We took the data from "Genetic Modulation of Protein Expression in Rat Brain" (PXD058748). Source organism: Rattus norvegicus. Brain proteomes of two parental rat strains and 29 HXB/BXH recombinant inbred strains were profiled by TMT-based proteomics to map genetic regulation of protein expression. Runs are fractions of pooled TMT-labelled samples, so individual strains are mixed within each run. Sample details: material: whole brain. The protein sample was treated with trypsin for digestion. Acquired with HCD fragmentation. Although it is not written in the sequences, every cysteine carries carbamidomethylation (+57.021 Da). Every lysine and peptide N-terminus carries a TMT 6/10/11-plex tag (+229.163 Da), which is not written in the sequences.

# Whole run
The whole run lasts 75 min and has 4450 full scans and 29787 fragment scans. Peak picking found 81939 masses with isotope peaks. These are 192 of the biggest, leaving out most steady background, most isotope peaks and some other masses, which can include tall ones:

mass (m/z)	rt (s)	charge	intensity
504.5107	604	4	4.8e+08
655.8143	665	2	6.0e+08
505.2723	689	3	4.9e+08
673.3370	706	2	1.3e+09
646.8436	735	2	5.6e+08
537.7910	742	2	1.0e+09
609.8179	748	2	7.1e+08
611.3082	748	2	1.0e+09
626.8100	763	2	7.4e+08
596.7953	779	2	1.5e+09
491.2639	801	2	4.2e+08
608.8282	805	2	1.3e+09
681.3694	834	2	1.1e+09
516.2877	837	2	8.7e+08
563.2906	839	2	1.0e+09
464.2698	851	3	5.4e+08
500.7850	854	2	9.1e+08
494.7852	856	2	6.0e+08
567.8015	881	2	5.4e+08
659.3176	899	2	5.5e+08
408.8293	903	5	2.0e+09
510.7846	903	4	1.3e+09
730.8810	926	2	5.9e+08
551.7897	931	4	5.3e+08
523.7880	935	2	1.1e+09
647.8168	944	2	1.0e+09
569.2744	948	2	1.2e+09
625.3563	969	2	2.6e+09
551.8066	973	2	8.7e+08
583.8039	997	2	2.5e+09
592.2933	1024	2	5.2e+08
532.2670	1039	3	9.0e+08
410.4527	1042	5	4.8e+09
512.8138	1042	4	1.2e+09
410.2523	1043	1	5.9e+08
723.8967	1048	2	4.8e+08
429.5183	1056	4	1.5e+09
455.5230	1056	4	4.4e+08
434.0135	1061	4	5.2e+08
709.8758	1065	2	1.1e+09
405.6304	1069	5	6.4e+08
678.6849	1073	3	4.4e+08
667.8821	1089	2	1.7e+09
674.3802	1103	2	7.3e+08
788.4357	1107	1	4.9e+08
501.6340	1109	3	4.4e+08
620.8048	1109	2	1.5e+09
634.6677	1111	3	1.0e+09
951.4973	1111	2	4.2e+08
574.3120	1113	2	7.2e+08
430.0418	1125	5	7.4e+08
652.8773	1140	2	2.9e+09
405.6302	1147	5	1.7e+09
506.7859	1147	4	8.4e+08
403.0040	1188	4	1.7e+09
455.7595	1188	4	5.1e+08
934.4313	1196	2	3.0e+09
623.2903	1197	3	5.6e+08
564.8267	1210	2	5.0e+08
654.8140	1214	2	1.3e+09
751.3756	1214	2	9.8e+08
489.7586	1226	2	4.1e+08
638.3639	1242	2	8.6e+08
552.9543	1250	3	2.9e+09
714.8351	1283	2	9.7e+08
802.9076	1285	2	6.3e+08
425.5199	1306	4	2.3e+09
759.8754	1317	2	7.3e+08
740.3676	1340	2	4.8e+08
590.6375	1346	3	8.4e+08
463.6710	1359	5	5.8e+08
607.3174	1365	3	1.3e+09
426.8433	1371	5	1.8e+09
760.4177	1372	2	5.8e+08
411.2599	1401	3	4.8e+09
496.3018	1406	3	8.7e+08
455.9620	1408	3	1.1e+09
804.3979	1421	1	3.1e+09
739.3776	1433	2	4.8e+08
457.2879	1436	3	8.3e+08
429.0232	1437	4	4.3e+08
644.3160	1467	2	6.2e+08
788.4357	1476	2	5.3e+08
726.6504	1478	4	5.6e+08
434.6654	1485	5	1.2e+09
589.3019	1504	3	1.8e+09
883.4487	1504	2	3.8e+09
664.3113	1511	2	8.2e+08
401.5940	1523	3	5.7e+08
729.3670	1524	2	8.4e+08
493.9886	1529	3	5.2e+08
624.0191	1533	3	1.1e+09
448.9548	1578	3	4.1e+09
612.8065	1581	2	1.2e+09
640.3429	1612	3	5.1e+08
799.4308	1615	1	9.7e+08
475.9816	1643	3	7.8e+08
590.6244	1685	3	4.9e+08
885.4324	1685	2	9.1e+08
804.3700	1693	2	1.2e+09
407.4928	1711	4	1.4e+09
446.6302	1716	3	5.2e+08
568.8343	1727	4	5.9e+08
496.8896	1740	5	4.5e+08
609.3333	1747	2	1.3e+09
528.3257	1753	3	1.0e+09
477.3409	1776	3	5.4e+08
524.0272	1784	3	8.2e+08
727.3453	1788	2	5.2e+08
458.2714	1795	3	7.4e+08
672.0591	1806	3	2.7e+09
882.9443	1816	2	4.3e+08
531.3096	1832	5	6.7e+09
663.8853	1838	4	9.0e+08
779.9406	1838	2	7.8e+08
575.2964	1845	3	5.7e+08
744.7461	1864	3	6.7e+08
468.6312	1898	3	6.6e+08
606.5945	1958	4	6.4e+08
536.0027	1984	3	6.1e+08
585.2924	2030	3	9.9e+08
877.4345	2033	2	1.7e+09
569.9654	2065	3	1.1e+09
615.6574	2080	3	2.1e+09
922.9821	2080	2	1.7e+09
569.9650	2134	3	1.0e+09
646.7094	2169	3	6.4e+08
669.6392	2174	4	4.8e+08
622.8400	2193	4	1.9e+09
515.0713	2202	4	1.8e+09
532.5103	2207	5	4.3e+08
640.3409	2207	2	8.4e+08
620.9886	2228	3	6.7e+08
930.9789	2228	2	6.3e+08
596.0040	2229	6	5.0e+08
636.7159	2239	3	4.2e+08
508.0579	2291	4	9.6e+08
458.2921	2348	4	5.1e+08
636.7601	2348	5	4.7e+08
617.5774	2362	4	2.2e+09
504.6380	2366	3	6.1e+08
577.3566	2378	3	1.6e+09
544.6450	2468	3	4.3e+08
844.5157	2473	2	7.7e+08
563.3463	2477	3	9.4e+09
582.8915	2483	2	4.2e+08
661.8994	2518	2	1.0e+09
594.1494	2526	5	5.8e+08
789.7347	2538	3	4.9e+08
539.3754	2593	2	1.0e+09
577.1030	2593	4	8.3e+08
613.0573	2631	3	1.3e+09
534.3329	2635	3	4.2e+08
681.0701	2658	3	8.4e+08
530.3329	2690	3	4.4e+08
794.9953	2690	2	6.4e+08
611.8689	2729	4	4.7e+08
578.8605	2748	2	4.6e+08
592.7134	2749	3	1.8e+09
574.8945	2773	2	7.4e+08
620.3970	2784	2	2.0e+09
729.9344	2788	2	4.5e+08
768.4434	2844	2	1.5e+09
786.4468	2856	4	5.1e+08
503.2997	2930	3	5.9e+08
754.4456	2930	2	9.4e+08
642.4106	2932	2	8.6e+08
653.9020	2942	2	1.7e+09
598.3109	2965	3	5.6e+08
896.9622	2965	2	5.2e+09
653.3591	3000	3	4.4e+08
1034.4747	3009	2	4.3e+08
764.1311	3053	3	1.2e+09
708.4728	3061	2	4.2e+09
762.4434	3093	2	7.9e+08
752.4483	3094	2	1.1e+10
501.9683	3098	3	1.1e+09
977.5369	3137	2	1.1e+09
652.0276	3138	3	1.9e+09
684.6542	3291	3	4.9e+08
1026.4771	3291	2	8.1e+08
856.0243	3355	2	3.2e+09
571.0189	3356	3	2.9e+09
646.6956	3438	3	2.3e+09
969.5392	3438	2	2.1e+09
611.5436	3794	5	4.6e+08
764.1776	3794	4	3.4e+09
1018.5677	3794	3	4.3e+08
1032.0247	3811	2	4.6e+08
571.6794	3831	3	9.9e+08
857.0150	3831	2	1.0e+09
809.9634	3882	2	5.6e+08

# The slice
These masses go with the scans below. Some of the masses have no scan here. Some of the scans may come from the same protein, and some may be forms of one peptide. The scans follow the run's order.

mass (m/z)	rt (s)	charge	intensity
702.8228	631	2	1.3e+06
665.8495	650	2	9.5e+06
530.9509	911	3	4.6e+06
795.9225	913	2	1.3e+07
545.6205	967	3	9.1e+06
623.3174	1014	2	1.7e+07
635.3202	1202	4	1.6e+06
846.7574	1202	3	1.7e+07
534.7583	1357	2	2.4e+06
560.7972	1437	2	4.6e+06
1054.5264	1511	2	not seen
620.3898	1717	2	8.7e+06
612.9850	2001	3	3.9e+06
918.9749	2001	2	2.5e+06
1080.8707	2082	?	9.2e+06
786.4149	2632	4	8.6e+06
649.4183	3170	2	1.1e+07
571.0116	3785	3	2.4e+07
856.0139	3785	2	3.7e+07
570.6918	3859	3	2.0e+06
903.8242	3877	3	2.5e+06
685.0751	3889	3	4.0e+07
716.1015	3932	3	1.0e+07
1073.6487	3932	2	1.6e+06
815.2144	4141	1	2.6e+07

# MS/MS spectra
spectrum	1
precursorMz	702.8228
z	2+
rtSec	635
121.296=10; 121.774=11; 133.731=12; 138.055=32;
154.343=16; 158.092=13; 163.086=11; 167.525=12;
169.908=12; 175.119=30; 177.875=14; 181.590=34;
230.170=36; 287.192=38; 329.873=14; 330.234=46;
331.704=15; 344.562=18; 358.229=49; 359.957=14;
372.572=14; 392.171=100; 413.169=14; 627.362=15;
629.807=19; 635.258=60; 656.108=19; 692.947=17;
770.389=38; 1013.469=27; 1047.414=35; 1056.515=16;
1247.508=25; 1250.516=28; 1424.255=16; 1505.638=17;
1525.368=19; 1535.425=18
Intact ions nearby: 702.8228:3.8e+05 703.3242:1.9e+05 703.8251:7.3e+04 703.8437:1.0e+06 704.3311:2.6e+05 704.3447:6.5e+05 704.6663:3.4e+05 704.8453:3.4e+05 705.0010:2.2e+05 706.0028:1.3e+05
Interpreted peaks: y_1 (175.119); y_3 (392.171); y_5 (635.258); y_9 (1047.414); b_1 (287.192); b_2 (358.229); b_6 (770.389); b_8 (1013.469); y_1-17 (158.092); a_2 (330.234); int PAED (413.169); intact tag (230.170)
Shortlist: {"GAPAEDQDCGR": "secure"}
From: Sortilin (Sort1, O54861)

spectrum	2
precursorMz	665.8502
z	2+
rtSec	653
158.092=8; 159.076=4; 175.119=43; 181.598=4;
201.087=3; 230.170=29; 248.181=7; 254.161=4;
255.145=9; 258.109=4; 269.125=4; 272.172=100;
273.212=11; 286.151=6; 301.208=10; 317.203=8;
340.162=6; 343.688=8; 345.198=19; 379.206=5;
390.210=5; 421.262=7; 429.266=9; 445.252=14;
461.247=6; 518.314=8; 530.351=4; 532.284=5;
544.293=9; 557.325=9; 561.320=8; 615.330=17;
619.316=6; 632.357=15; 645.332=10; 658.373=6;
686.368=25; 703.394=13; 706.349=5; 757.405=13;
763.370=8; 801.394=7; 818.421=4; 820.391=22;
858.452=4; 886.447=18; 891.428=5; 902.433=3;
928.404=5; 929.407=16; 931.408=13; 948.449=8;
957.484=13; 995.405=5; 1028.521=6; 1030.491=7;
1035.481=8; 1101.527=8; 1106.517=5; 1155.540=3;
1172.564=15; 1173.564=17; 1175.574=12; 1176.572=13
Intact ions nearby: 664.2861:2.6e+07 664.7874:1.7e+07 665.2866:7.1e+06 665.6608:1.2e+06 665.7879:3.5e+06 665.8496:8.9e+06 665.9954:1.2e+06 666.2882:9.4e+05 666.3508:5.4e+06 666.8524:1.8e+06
Interpreted peaks: y_1 (175.119); y_4 (445.252); y_6 (645.332); y_8 (902.433); y_9 (1030.491); b_1 (301.208); b_2 (429.266); b_3 (557.325); b_4 (686.368); b_5 (757.405); b_6 (886.447); b_7 (957.484); b_8 (1028.521); y_1-17 (158.092); y_2-17 (286.151); a_1 (273.212); a_4 (658.373); a_6 (858.452); intact tag (230.170)
Shortlist: {"AQQEAEAAQR": "secure"}
From: Tubulin-folding cofactor B (Tbcb, Q1RP74)

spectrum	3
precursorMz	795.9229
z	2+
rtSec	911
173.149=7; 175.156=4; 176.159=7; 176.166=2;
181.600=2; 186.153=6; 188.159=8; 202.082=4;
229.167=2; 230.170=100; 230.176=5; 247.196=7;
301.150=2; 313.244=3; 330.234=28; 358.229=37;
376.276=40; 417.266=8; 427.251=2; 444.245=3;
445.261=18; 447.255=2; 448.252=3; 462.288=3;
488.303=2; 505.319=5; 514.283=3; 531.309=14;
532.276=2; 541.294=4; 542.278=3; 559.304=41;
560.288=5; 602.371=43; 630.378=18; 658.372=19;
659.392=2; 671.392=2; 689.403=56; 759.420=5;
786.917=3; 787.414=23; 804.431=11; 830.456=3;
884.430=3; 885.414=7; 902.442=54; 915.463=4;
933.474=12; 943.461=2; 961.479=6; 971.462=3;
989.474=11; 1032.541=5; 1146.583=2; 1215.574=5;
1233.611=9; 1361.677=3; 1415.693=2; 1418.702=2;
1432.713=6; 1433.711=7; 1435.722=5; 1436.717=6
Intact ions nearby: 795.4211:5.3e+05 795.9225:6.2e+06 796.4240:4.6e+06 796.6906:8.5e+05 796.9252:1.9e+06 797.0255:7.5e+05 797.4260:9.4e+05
Interpreted peaks: y_1 (376.276); y_2 (505.319); y_3 (602.371); y_4 (689.403); y_5 (804.431); y_6 (933.474); y_7 (1032.541); y_8 (1146.583); y_9 (1233.611); b_1 (358.229); b_2 (445.261); b_3 (559.304); b_4 (658.372); b_5 (787.414); b_6 (902.442); b_7 (989.474); b_9 (1215.574); y_4-18 (671.392); y_6-18 (915.463); b_2-18 (427.251); b_3-18 (541.294); b_3-17 (542.278); b_6-18 (884.430); b_6-17 (885.414); b_7-18 (971.462); a_1 (330.234); a_2 (417.266); a_3 (531.309); a_4 (630.378); a_5 (759.420); a_7 (961.479); p-18^2+ (786.917); int SN (202.082); int SNV (301.150); intact tag (230.170)
Shortlist: {"QSNVEDSPEK": "secure"}
From: SH3 and multiple ankyrin repeat domains protein 2 (Shank2, Q9QX74)

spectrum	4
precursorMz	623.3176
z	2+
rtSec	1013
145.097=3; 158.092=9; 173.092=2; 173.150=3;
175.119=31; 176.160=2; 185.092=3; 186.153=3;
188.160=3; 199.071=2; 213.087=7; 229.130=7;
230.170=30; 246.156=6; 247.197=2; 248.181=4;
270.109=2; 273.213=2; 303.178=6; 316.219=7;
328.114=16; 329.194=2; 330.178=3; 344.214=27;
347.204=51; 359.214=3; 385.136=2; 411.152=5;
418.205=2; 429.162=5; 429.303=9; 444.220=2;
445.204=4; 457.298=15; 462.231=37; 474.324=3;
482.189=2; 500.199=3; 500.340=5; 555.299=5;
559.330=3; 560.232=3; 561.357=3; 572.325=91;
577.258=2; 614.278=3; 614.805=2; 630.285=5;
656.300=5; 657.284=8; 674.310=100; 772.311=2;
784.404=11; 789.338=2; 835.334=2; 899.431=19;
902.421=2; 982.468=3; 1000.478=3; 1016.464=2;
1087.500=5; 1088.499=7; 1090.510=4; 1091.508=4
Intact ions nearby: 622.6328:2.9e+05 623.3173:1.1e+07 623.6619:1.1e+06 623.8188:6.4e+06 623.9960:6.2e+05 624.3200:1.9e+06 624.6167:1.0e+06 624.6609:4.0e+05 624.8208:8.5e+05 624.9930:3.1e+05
Interpreted peaks: y_1 (175.119); y_2 (246.156); y_3 (347.204); y_4 (462.231); y_5 (577.258); y_6 (674.310); y_7 (789.338); y_8 (902.421); b_1 (344.214); b_2 (457.298); b_3 (572.325); b_5 (784.404); b_6 (899.431); b_7 (1000.478); y_1-17 (158.092); y_2-17 (229.130); y_3-18 (329.194); y_3-17 (330.178); y_4-18 (444.220); y_4-17 (445.204); y_5-17 (560.232); y_6-18 (656.300); y_6-17 (657.284); y_7-17 (772.311); b_3-17 (555.299); b_7-18 (982.468); a_1 (316.219); a_2 (429.303); p-17^2+ (614.805); int TA-28 (145.097); int TA (173.092); int DP-28 (185.092); int DP (213.087); int DPD (328.114); int PDDT (429.162); int PDDTA (500.199); intact tag (230.170)
Shortlist: {"NLDPDDTAR": "secure"}
From: SH3 and multiple ankyrin repeat domains protein 2 (Shank2, Q9QX74)

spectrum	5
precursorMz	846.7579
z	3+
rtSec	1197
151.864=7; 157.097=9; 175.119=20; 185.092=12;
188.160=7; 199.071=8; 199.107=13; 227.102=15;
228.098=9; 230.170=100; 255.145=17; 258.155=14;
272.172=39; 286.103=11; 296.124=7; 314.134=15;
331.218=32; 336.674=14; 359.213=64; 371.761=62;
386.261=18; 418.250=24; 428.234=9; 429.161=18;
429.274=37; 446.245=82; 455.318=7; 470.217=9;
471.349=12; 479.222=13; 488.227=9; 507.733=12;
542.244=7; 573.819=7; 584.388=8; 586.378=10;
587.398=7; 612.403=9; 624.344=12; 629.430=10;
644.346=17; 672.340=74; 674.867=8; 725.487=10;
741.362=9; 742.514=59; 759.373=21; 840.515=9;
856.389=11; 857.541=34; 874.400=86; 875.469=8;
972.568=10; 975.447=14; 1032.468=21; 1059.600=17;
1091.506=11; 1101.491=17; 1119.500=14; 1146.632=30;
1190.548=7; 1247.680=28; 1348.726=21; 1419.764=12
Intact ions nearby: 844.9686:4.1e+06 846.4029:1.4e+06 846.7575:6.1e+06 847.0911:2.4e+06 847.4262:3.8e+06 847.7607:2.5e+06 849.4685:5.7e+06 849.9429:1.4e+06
Interpreted peaks: y_1 (175.119); y_2 (272.172); y_3 (629.430); y_4 (742.514); y_4^2+ (371.761); y_5 (857.541); y_5^2+ (429.274); y_6 (972.568); y_7 (1059.600); y_8 (1146.632); y_8^2+ (573.819); y_9 (1247.680); y_9^2+ (624.344); y_10 (1348.726); y_10^2+ (674.867); y_11 (1419.764); b_1 (359.213); b_2 (446.245); b_4 (672.340); b_5 (759.373); b_6 (874.400); b_7 (975.447); b_8 (1032.468); b_9 (1119.500); b_10 (1190.548); y_2-17 (255.145); y_3-17 (612.403); y_4-17 (725.487); y_5-17 (840.515); b_2-18 (428.234); b_5-18 (741.362); b_6-18 (856.389); b_9-18 (1101.491); a_1 (331.218); a_2 (418.250); a_4 (644.346); a_9 (1091.506); int SP-28 (157.097); int SP (185.092); int PE-28 (199.107); int PE (227.102); int SPE-18 (296.124); int SPE (314.134); int PESD (429.161); int KP (455.318); int IK (471.349); int DIK (586.378); intact tag (230.170)
Shortlist: {"ESPESDTGSATTSSDDIKPR": "secure"}
From: BTB/POZ domain-containing protein 8 (Btbd8, D4A0X3)

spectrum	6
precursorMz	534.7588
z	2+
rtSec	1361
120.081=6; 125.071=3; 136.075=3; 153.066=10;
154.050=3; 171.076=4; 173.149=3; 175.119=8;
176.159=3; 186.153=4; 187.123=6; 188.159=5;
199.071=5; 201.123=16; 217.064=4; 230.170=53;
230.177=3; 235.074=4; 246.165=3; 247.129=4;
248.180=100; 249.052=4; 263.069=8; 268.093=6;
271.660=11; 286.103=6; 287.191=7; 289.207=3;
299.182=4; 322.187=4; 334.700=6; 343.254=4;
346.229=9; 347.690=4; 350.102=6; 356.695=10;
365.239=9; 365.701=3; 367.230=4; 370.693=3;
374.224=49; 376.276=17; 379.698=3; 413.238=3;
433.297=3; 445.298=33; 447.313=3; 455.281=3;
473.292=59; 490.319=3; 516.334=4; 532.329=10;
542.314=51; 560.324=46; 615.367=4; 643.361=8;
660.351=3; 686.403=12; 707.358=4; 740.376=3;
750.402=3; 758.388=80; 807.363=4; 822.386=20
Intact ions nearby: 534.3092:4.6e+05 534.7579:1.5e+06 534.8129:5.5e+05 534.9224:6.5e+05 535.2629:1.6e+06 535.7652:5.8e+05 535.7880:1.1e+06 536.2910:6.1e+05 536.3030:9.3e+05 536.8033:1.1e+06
Interpreted peaks: y_2 (247.129); b_1 (287.191); b_2 (374.224); b_3 (473.292); b_4 (560.324); b_5 (707.358); b_6 (822.386); b_3-18 (455.281); b_4-18 (542.314); b_5-64 (643.361); b_6-64 (758.388); a_2 (346.229); a_3 (445.298); a_4 (532.329); int SM[Oxidation]D (350.102); intact tag (230.170)
Shortlist: {"GSVSM[Oxidation]DLD": "probable"}
From: Heat shock protein 105 kDa (Hsph1, Q66HA8)

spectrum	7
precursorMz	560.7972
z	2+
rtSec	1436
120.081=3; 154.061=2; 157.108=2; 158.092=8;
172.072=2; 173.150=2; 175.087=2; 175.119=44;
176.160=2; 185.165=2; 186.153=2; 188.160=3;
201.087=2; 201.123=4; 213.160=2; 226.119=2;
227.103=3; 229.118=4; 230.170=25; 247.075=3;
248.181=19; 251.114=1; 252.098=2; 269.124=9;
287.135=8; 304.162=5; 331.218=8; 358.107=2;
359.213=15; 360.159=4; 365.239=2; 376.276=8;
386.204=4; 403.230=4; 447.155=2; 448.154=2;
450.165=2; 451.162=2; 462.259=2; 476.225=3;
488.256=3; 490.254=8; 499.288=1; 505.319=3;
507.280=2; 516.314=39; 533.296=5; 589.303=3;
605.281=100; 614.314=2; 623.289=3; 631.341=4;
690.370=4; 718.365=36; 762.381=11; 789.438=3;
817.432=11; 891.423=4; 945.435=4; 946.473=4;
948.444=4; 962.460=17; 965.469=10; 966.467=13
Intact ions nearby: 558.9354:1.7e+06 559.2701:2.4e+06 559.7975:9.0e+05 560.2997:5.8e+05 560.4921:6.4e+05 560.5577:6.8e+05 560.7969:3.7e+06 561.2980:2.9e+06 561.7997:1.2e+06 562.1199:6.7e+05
Interpreted peaks: y_1 (175.119); y_2 (304.162); y_3 (403.230); y_4 (516.314); y_5 (631.341); y_6 (762.381); b_1 (359.213); b_2 (490.254); b_3 (605.281); b_4 (718.365); b_5 (817.432); b_6 (946.473); y_1-18 (157.108); y_1-17 (158.092); y_2-17 (287.135); y_3-17 (386.204); y_4-17 (499.288); y_5-17 (614.314); a_1 (331.218); a_2 (462.259); a_4 (690.370); a_5 (789.438); int IV-28 (185.165); int DI-28 (201.123); int IV (213.160); int DI (229.118); int MD (247.075); int MDI (360.159); intact tag (230.170)
Shortlist: {"EMDIVER": "secure"}
From: Mitogen-activated protein kinase kinase kinase 10 (Map3k10, D3ZG83)

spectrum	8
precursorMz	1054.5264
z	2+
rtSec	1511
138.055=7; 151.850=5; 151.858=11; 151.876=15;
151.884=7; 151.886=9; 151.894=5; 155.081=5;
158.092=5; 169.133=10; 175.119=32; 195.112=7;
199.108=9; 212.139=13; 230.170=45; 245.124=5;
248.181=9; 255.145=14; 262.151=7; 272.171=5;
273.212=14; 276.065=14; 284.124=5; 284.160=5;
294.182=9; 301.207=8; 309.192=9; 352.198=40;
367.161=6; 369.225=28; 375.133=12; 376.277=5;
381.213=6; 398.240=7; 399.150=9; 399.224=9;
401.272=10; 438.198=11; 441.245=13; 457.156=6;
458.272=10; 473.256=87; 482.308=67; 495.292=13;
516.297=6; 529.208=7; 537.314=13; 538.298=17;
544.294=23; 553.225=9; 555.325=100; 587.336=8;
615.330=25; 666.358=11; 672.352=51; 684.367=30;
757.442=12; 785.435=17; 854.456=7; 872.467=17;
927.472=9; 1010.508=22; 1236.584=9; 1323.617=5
Interpreted peaks: y_1 (175.119); y_2 (262.151); y_4 (458.272); y_5 (555.325); y_6 (684.367); y_12 (1236.584); y_13 (1323.617); b_1 (301.207); b_3 (473.256); b_4 (544.294); b_5 (615.330); b_6 (672.352); b_7 (785.435); b_8 (872.467); y_1-17 (158.092); y_2-17 (245.124); y_4-17 (441.245); y_5-18 (537.314); y_5-17 (538.298); y_6-18 (666.358); b_8-18 (854.456); a_1 (273.212); a_4 (516.297); a_5 (587.336); a_7 (757.442); int PG (155.081); int PP (195.112); int PGE (284.124); int PVS (284.160); int PPV (294.182); int PPVS (381.213); int PGED (399.150); int PGPGE (438.198); int PGPGED (553.225); intact tag (230.170)
Shortlist: {"AGDAAGISPGPGEDEPPVSR": "secure"}
From: Low-density lipoprotein receptor-related protein 11 (Lrp11, F1M753)

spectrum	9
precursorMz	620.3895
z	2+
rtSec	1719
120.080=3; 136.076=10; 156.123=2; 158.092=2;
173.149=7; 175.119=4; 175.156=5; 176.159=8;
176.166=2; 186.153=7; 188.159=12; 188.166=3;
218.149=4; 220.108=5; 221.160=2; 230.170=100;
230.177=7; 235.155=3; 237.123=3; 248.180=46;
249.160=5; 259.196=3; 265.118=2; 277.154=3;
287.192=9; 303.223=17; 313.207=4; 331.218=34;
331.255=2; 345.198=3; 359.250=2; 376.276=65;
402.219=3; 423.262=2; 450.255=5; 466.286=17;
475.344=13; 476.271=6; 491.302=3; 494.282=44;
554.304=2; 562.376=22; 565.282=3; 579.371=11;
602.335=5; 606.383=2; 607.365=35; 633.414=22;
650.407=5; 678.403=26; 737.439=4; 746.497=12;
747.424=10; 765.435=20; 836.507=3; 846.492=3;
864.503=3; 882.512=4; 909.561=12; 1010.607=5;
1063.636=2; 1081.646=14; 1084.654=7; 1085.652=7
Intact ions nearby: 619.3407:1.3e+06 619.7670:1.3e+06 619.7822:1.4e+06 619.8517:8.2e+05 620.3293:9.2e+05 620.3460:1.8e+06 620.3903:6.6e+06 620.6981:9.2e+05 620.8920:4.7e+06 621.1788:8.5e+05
Interpreted peaks: y_1 (376.276); y_2 (475.344); y_3 (562.376); y_4 (633.414); y_5 (746.497); y_6 (909.561); b_1 (331.218); b_2 (494.282); b_3 (607.365); b_4 (678.403); b_5 (765.435); b_6 (864.503); y_1-17 (359.250); b_2-18 (476.271); b_5-18 (747.424); b_6-18 (846.492); a_1 (303.223); a_2 (466.286); a_3 (579.371); a_4 (650.407); a_5 (737.439); a_6 (836.507); int YL-28 (249.160); int YL (277.154); Imm-Y (136.076); intact tag (230.170)
Shortlist: {"TYLASVK": "secure"}
From: Myc box-dependent-interacting protein 1 (Bin1, O08839)

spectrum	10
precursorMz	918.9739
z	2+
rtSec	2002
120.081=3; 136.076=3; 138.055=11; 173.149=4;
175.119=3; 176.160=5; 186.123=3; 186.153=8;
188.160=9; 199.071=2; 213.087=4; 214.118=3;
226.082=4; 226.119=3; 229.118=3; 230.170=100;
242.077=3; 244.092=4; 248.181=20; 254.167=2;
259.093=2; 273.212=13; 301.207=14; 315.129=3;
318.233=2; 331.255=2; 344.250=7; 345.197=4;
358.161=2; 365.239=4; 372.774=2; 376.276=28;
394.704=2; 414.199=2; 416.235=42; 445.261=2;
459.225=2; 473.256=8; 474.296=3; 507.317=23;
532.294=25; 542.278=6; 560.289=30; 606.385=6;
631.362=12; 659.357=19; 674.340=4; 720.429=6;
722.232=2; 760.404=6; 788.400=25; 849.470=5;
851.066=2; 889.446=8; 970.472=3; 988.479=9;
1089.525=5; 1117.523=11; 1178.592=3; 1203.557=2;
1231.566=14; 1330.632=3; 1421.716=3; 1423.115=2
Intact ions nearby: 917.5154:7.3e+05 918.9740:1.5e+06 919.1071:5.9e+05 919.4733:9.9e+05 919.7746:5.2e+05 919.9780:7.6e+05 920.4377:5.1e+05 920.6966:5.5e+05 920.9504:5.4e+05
Interpreted peaks: y_1 (376.276); y_2 (507.317); y_3 (606.385); y_4 (720.429); y_5 (849.470); y_8 (1178.592); y_11 (1421.716); b_1 (301.207); b_2 (416.235); b_3 (473.256); b_4 (560.289); b_5 (659.357); b_6 (788.400); b_8 (988.479); b_9 (1117.523); b_10 (1231.566); b_11 (1330.632); y_10-17^2+ (674.340); b_4-18 (542.278); b_8-18 (970.472); a_1 (273.212); a_3 (445.261); a_4 (532.294); a_5 (631.362); a_6 (760.404); a_9 (1089.525); int NV-28 (186.123); int NV (214.118); int EN-18 (226.082); int VE (229.118); int EN (244.092); int EE (259.093); int AEN (315.129); int VEE (358.161); int AENV (414.199); intact tag (230.170)
Shortlist: {"ADGSVEEAENVMK": "secure"}
From: Spectrin repeat containing nuclear envelope protein 1 (Syne1, A0ABK0LEP2)

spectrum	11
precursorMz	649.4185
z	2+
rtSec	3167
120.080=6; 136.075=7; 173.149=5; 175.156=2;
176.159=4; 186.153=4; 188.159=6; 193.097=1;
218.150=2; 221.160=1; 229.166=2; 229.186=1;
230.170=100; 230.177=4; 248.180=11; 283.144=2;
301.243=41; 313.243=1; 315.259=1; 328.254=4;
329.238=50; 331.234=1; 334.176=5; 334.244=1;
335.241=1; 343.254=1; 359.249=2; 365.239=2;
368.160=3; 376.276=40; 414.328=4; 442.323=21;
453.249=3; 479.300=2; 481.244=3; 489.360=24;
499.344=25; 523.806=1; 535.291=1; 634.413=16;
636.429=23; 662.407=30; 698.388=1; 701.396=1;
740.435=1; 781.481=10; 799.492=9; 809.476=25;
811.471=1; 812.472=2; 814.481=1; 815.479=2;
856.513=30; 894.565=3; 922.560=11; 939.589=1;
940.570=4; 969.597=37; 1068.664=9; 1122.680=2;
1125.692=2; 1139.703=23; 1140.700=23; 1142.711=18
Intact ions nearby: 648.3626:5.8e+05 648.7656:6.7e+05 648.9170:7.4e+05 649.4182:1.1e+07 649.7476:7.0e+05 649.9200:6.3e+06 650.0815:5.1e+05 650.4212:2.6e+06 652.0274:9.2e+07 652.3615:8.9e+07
Interpreted peaks: y_1 (376.276); y_2 (489.360); y_3 (636.429); y_4 (799.492); y_5 (856.513); y_6 (969.597); b_1 (329.238); b_2 (442.323); b_3 (499.344); b_4 (662.407); b_5 (809.476); b_6 (922.560); y_1-17 (359.249); y_4-18 (781.481); a_1 (301.243); a_2 (414.328); a_4 (634.413); a_6 (894.565); int LGY (334.176); int GYF (368.160); int LGYF (481.244); Imm-F (120.080); Imm-Y (136.075); intact tag (230.170)
Shortlist: {"VLGYFLK": "secure"}
From: Neurobeachin (Nbea, A0A8I6AP41)

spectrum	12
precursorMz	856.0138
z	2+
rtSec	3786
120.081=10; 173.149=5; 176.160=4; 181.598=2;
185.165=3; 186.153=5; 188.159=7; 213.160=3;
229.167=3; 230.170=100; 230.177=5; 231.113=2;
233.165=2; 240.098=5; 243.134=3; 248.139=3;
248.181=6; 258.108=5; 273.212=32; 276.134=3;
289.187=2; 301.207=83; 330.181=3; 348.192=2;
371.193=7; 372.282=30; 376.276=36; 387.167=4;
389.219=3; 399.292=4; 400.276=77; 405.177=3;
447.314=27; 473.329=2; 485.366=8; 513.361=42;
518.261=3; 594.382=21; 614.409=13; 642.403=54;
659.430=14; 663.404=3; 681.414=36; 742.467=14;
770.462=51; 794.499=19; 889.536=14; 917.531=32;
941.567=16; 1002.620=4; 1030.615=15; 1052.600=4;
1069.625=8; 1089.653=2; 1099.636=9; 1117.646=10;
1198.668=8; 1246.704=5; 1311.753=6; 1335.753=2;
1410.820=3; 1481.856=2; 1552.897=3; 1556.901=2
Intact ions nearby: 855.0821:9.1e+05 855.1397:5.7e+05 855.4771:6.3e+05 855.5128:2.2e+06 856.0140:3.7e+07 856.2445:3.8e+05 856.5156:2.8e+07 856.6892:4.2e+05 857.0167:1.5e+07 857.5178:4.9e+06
Interpreted peaks: y_1 (376.276); y_2 (447.314); y_3 (594.382); y_4 (681.414); y_5 (794.499); y_6 (941.567); y_7 (1069.625); y_8 (1198.668); y_9 (1311.753); y_10 (1410.820); b_1 (301.207); b_2 (400.276); b_3 (513.361); b_4 (642.403); b_5 (770.462); b_6 (917.531); b_7 (1030.615); b_8 (1117.646); b_10 (1335.753); y_4-18 (663.404); y_7-17 (1052.600); b_8-18 (1099.636); b_9-18 (1246.704); a_1 (273.212); a_2 (372.282); a_3 (485.366); a_4 (614.409); a_5 (742.467); a_6 (889.536); a_7 (1002.620); a_8 (1089.653); int VL-28 (185.165); int VL (213.160); int EQ-18 (240.098); int LE (243.134); int QF-28 (248.139); int EQ (258.108); int QF (276.134); int FLS-18 (330.181); int FLS (348.192); int LEQ (371.193); int EQF-18 (387.167); int QFL (389.219); int EQF (405.177); int LEQF (518.261); Imm-F (120.081); intact tag (230.170)
Shortlist: {"AVLEQFLSFAK": "secure"}
From: Neurobeachin (Nbea, A0A8I6AP41)

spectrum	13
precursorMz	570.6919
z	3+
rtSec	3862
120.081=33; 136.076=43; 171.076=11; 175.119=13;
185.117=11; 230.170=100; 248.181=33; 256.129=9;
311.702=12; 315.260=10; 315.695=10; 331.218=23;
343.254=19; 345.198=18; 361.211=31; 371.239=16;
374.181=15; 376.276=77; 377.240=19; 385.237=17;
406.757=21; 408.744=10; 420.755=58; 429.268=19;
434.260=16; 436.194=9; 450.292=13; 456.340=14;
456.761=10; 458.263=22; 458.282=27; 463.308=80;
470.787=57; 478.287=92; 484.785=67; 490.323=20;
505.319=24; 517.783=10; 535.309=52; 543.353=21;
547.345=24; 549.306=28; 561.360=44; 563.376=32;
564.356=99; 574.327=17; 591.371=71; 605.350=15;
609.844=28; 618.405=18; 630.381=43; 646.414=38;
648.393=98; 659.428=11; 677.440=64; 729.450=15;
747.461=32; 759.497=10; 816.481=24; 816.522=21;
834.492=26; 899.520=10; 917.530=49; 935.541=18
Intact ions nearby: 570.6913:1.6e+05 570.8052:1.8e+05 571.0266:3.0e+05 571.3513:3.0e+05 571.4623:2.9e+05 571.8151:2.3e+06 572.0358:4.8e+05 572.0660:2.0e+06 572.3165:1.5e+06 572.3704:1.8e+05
Interpreted peaks: y_1 (376.276); y_2 (505.319); y_3 (618.405); b_2 (434.260); b_3 (547.345); b_4 (646.414); b_5 (759.497); b_6 (816.522); Imm-F (120.081); Imm-Y (136.076); intact tag (230.170)
Shortlist: {"GFLVIGYLLEK": "secure"}
From: Neurobeachin (Nbea, A0A8I6AP41)
Apparently also in the isolation window: FLASVSTVLTSK, charge 3, m/z 571.02; its peaks: y_2 (463.308); b_2 (490.323); b_3 (561.360); y_3 (564.356); b_4 (648.393); y_4 (677.440); b_5 (747.461); b_6 (834.492); b_7 (935.541)

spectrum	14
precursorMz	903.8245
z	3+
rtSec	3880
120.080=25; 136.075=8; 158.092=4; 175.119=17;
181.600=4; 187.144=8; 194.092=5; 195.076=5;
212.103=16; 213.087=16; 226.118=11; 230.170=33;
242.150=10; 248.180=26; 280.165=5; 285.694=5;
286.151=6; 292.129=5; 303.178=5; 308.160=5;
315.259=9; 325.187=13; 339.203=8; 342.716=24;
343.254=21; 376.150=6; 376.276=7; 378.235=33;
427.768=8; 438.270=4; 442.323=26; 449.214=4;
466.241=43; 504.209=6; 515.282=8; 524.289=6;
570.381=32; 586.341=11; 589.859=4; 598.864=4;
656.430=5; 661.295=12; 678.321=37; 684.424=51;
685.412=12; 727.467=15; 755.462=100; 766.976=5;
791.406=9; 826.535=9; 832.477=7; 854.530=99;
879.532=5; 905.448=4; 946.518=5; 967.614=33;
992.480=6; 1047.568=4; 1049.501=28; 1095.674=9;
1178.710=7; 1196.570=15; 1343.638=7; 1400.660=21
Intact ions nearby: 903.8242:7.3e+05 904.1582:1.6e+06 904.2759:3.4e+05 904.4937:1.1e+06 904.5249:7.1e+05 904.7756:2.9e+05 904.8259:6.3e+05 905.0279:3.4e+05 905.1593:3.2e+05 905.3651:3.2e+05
Interpreted peaks: y_1 (175.119); y_2 (303.178); y_3 (466.241); y_5 (678.321); y_6 (791.406); y_7 (905.448); y_8 (992.480); y_9 (1049.501); y_10 (1196.570); y_11 (1343.638); y_12 (1400.660); b_1 (343.254); b_2 (442.323); b_3 (570.381); b_4 (684.424); b_5 (755.462); b_6 (854.530); b_7 (967.614); b_8 (1095.674); y_1-17 (158.092); y_2-17 (286.151); y_3-17 (449.214); y_5-17 (661.295); b_9-18 (1178.710); a_1 (315.259); a_4 (656.430); a_5 (727.467); a_6 (826.535); int PD (213.087); int IQ (242.150); int YQ (292.129); int NLP (325.187); int PDY (376.150); int PDYQ (504.209); Imm-F (120.080); Imm-Y (136.075); intact tag (230.170)
Shortlist: {"IVQNAVIQTIGFFGSNLPDYQR": "secure"}
From: EFR3 homolog A (Efr3a, A0ABK0LXL3)

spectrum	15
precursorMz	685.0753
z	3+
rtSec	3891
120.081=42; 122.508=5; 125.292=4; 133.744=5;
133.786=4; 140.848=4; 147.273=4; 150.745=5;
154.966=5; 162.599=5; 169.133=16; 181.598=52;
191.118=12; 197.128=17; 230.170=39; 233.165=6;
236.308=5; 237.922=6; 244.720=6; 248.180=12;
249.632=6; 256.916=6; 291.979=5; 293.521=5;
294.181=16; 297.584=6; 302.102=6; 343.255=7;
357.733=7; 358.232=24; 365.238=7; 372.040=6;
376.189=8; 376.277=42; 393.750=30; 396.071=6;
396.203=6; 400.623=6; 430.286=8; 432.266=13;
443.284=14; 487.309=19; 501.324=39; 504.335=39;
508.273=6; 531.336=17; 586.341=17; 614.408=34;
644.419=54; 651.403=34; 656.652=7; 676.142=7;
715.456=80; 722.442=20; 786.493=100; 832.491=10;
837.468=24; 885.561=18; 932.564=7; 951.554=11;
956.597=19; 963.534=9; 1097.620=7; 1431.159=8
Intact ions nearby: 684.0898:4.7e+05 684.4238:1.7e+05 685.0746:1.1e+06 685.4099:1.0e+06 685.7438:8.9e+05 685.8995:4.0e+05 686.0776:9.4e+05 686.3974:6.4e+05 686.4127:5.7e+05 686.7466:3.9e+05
Interpreted peaks: y_1 (376.277); y_2 (504.335); y_3 (651.403); y_4 (722.442); y_5 (837.468); y_7 (1097.620); b_2 (432.266); b_3 (531.336); b_4 (644.419); b_5 (715.456); b_6 (786.493); b_7 (885.561); b_8 (956.597); y_2-17 (487.309); int FLD (376.189); Imm-F (120.081); intact tag (230.170)
Shortlist: {"TTVLAAVAFLDAFQK": "secure"}
From: MTSS I-BAR domain containing 2 (Mtss2, D4A3S6)

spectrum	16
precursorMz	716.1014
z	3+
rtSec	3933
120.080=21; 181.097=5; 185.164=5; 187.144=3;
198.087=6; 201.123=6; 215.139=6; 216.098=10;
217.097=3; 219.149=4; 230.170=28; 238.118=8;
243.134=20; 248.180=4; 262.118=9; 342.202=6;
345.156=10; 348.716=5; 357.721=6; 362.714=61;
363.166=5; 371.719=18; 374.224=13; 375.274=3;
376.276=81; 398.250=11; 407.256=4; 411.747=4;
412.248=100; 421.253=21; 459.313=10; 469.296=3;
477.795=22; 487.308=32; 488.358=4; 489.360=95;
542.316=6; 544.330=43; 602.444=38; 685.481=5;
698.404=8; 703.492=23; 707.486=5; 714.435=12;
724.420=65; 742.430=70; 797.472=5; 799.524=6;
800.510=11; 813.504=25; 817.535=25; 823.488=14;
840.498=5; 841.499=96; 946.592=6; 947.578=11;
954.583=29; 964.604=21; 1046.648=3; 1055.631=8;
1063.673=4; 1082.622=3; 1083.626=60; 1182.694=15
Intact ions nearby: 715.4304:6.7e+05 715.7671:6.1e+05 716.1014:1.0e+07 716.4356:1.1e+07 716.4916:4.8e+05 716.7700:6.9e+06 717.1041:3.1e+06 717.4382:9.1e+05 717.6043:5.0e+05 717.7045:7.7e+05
Interpreted peaks: y_1 (376.276); y_2 (489.360); y_3 (602.444); y_4 (703.492); y_5 (817.535); y_6 (964.604); y_7 (1063.673); b_2 (374.224); b_3 (487.308); b_4 (544.330); b_6 (742.430); b_7 (841.499); b_8 (954.583); b_9 (1083.626); b_10 (1182.694); y_4-18 (685.481); y_5-18 (799.524); y_5-17 (800.510); y_6-18 (946.592); y_6-17 (947.578); y_7-17 (1046.648); b_3-18 (469.296); b_6-18 (724.420); b_7-18 (823.488); a_3 (459.313); a_6 (714.435); a_7 (813.504); a_9 (1055.631); int TL-28 (187.144); int NT-18 (198.087); int SI (201.123); int TL (215.139); int NT (216.098); int LE (243.134); int FN (262.118); int VLE (342.202); int FNT-18 (345.156); int FNT (363.166); Imm-F (120.080); intact tag (230.170)
Shortlist: {"GSIGPTVLEVFNTLLK": "secure"}
From: EFR3 homolog A (Efr3a, A0ABK0LXL3)

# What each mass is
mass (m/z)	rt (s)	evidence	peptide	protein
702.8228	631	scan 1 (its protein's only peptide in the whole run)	GAPAEDQDCGR	Sort1 (rests on one peptide)
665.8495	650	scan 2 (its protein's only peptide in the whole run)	AQQEAEAAQR	Tbcb (rests on one peptide)
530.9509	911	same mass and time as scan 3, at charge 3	QSNVEDSPEK	Shank2
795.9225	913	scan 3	QSNVEDSPEK	Shank2
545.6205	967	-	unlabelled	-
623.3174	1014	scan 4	NLDPDDTAR	Shank2
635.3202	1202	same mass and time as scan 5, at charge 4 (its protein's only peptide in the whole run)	ESPESDTGSATTSSDDIKPR	Btbd8 (rests on one peptide)
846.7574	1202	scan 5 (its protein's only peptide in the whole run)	ESPESDTGSATTSSDDIKPR	Btbd8 (rests on one peptide)
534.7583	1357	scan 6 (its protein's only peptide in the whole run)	GSVSM[Oxidation]DLD	Hsph1 (rests on one peptide)
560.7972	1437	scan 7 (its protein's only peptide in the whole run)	EMDIVER	Map3k10 (rests on one peptide)
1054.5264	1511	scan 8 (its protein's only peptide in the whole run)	AGDAAGISPGPGEDEPPVSR	Lrp11 (rests on one peptide)
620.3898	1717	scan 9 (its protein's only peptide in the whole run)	TYLASVK	Bin1 (rests on one peptide)
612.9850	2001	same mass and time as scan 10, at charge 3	ADGSVEEAENVMK	Syne1
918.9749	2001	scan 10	ADGSVEEAENVMK	Syne1
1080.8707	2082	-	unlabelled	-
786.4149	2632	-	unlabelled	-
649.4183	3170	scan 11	VLGYFLK	Nbea
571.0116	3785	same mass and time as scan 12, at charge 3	AVLEQFLSFAK	Nbea
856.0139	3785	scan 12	AVLEQFLSFAK	Nbea
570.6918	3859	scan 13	GFLVIGYLLEK	Nbea
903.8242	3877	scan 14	IVQNAVIQTIGFFGSNLPDYQR	Efr3a
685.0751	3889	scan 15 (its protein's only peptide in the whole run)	TTVLAAVAFLDAFQK	Mtss2 (rests on one peptide)
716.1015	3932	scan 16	GSIGPTVLEVFNTLLK	Efr3a
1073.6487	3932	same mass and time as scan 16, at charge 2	GSIGPTVLEVFNTLLK	Efr3a
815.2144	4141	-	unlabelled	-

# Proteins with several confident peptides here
- Scans 3 and 4: 2 peptides of SH3 and multiple ankyrin repeat domains protein 2 (Shank2, Q9QX74). These scans cover residues 344-352 and 642-651 of its 1474 residues.
- Scans 11, 12 and 13: 3 peptides of Neurobeachin (Nbea, A0A8I6AP41). These scans cover residues 542-552, 561-571 and 760-766 of its 2956 residues.
- Scans 14 and 16: 2 peptides of EFR3 homolog A (Efr3a, A0ABK0LXL3). These scans cover residues 355-370 and 402-423 of its 846 residues.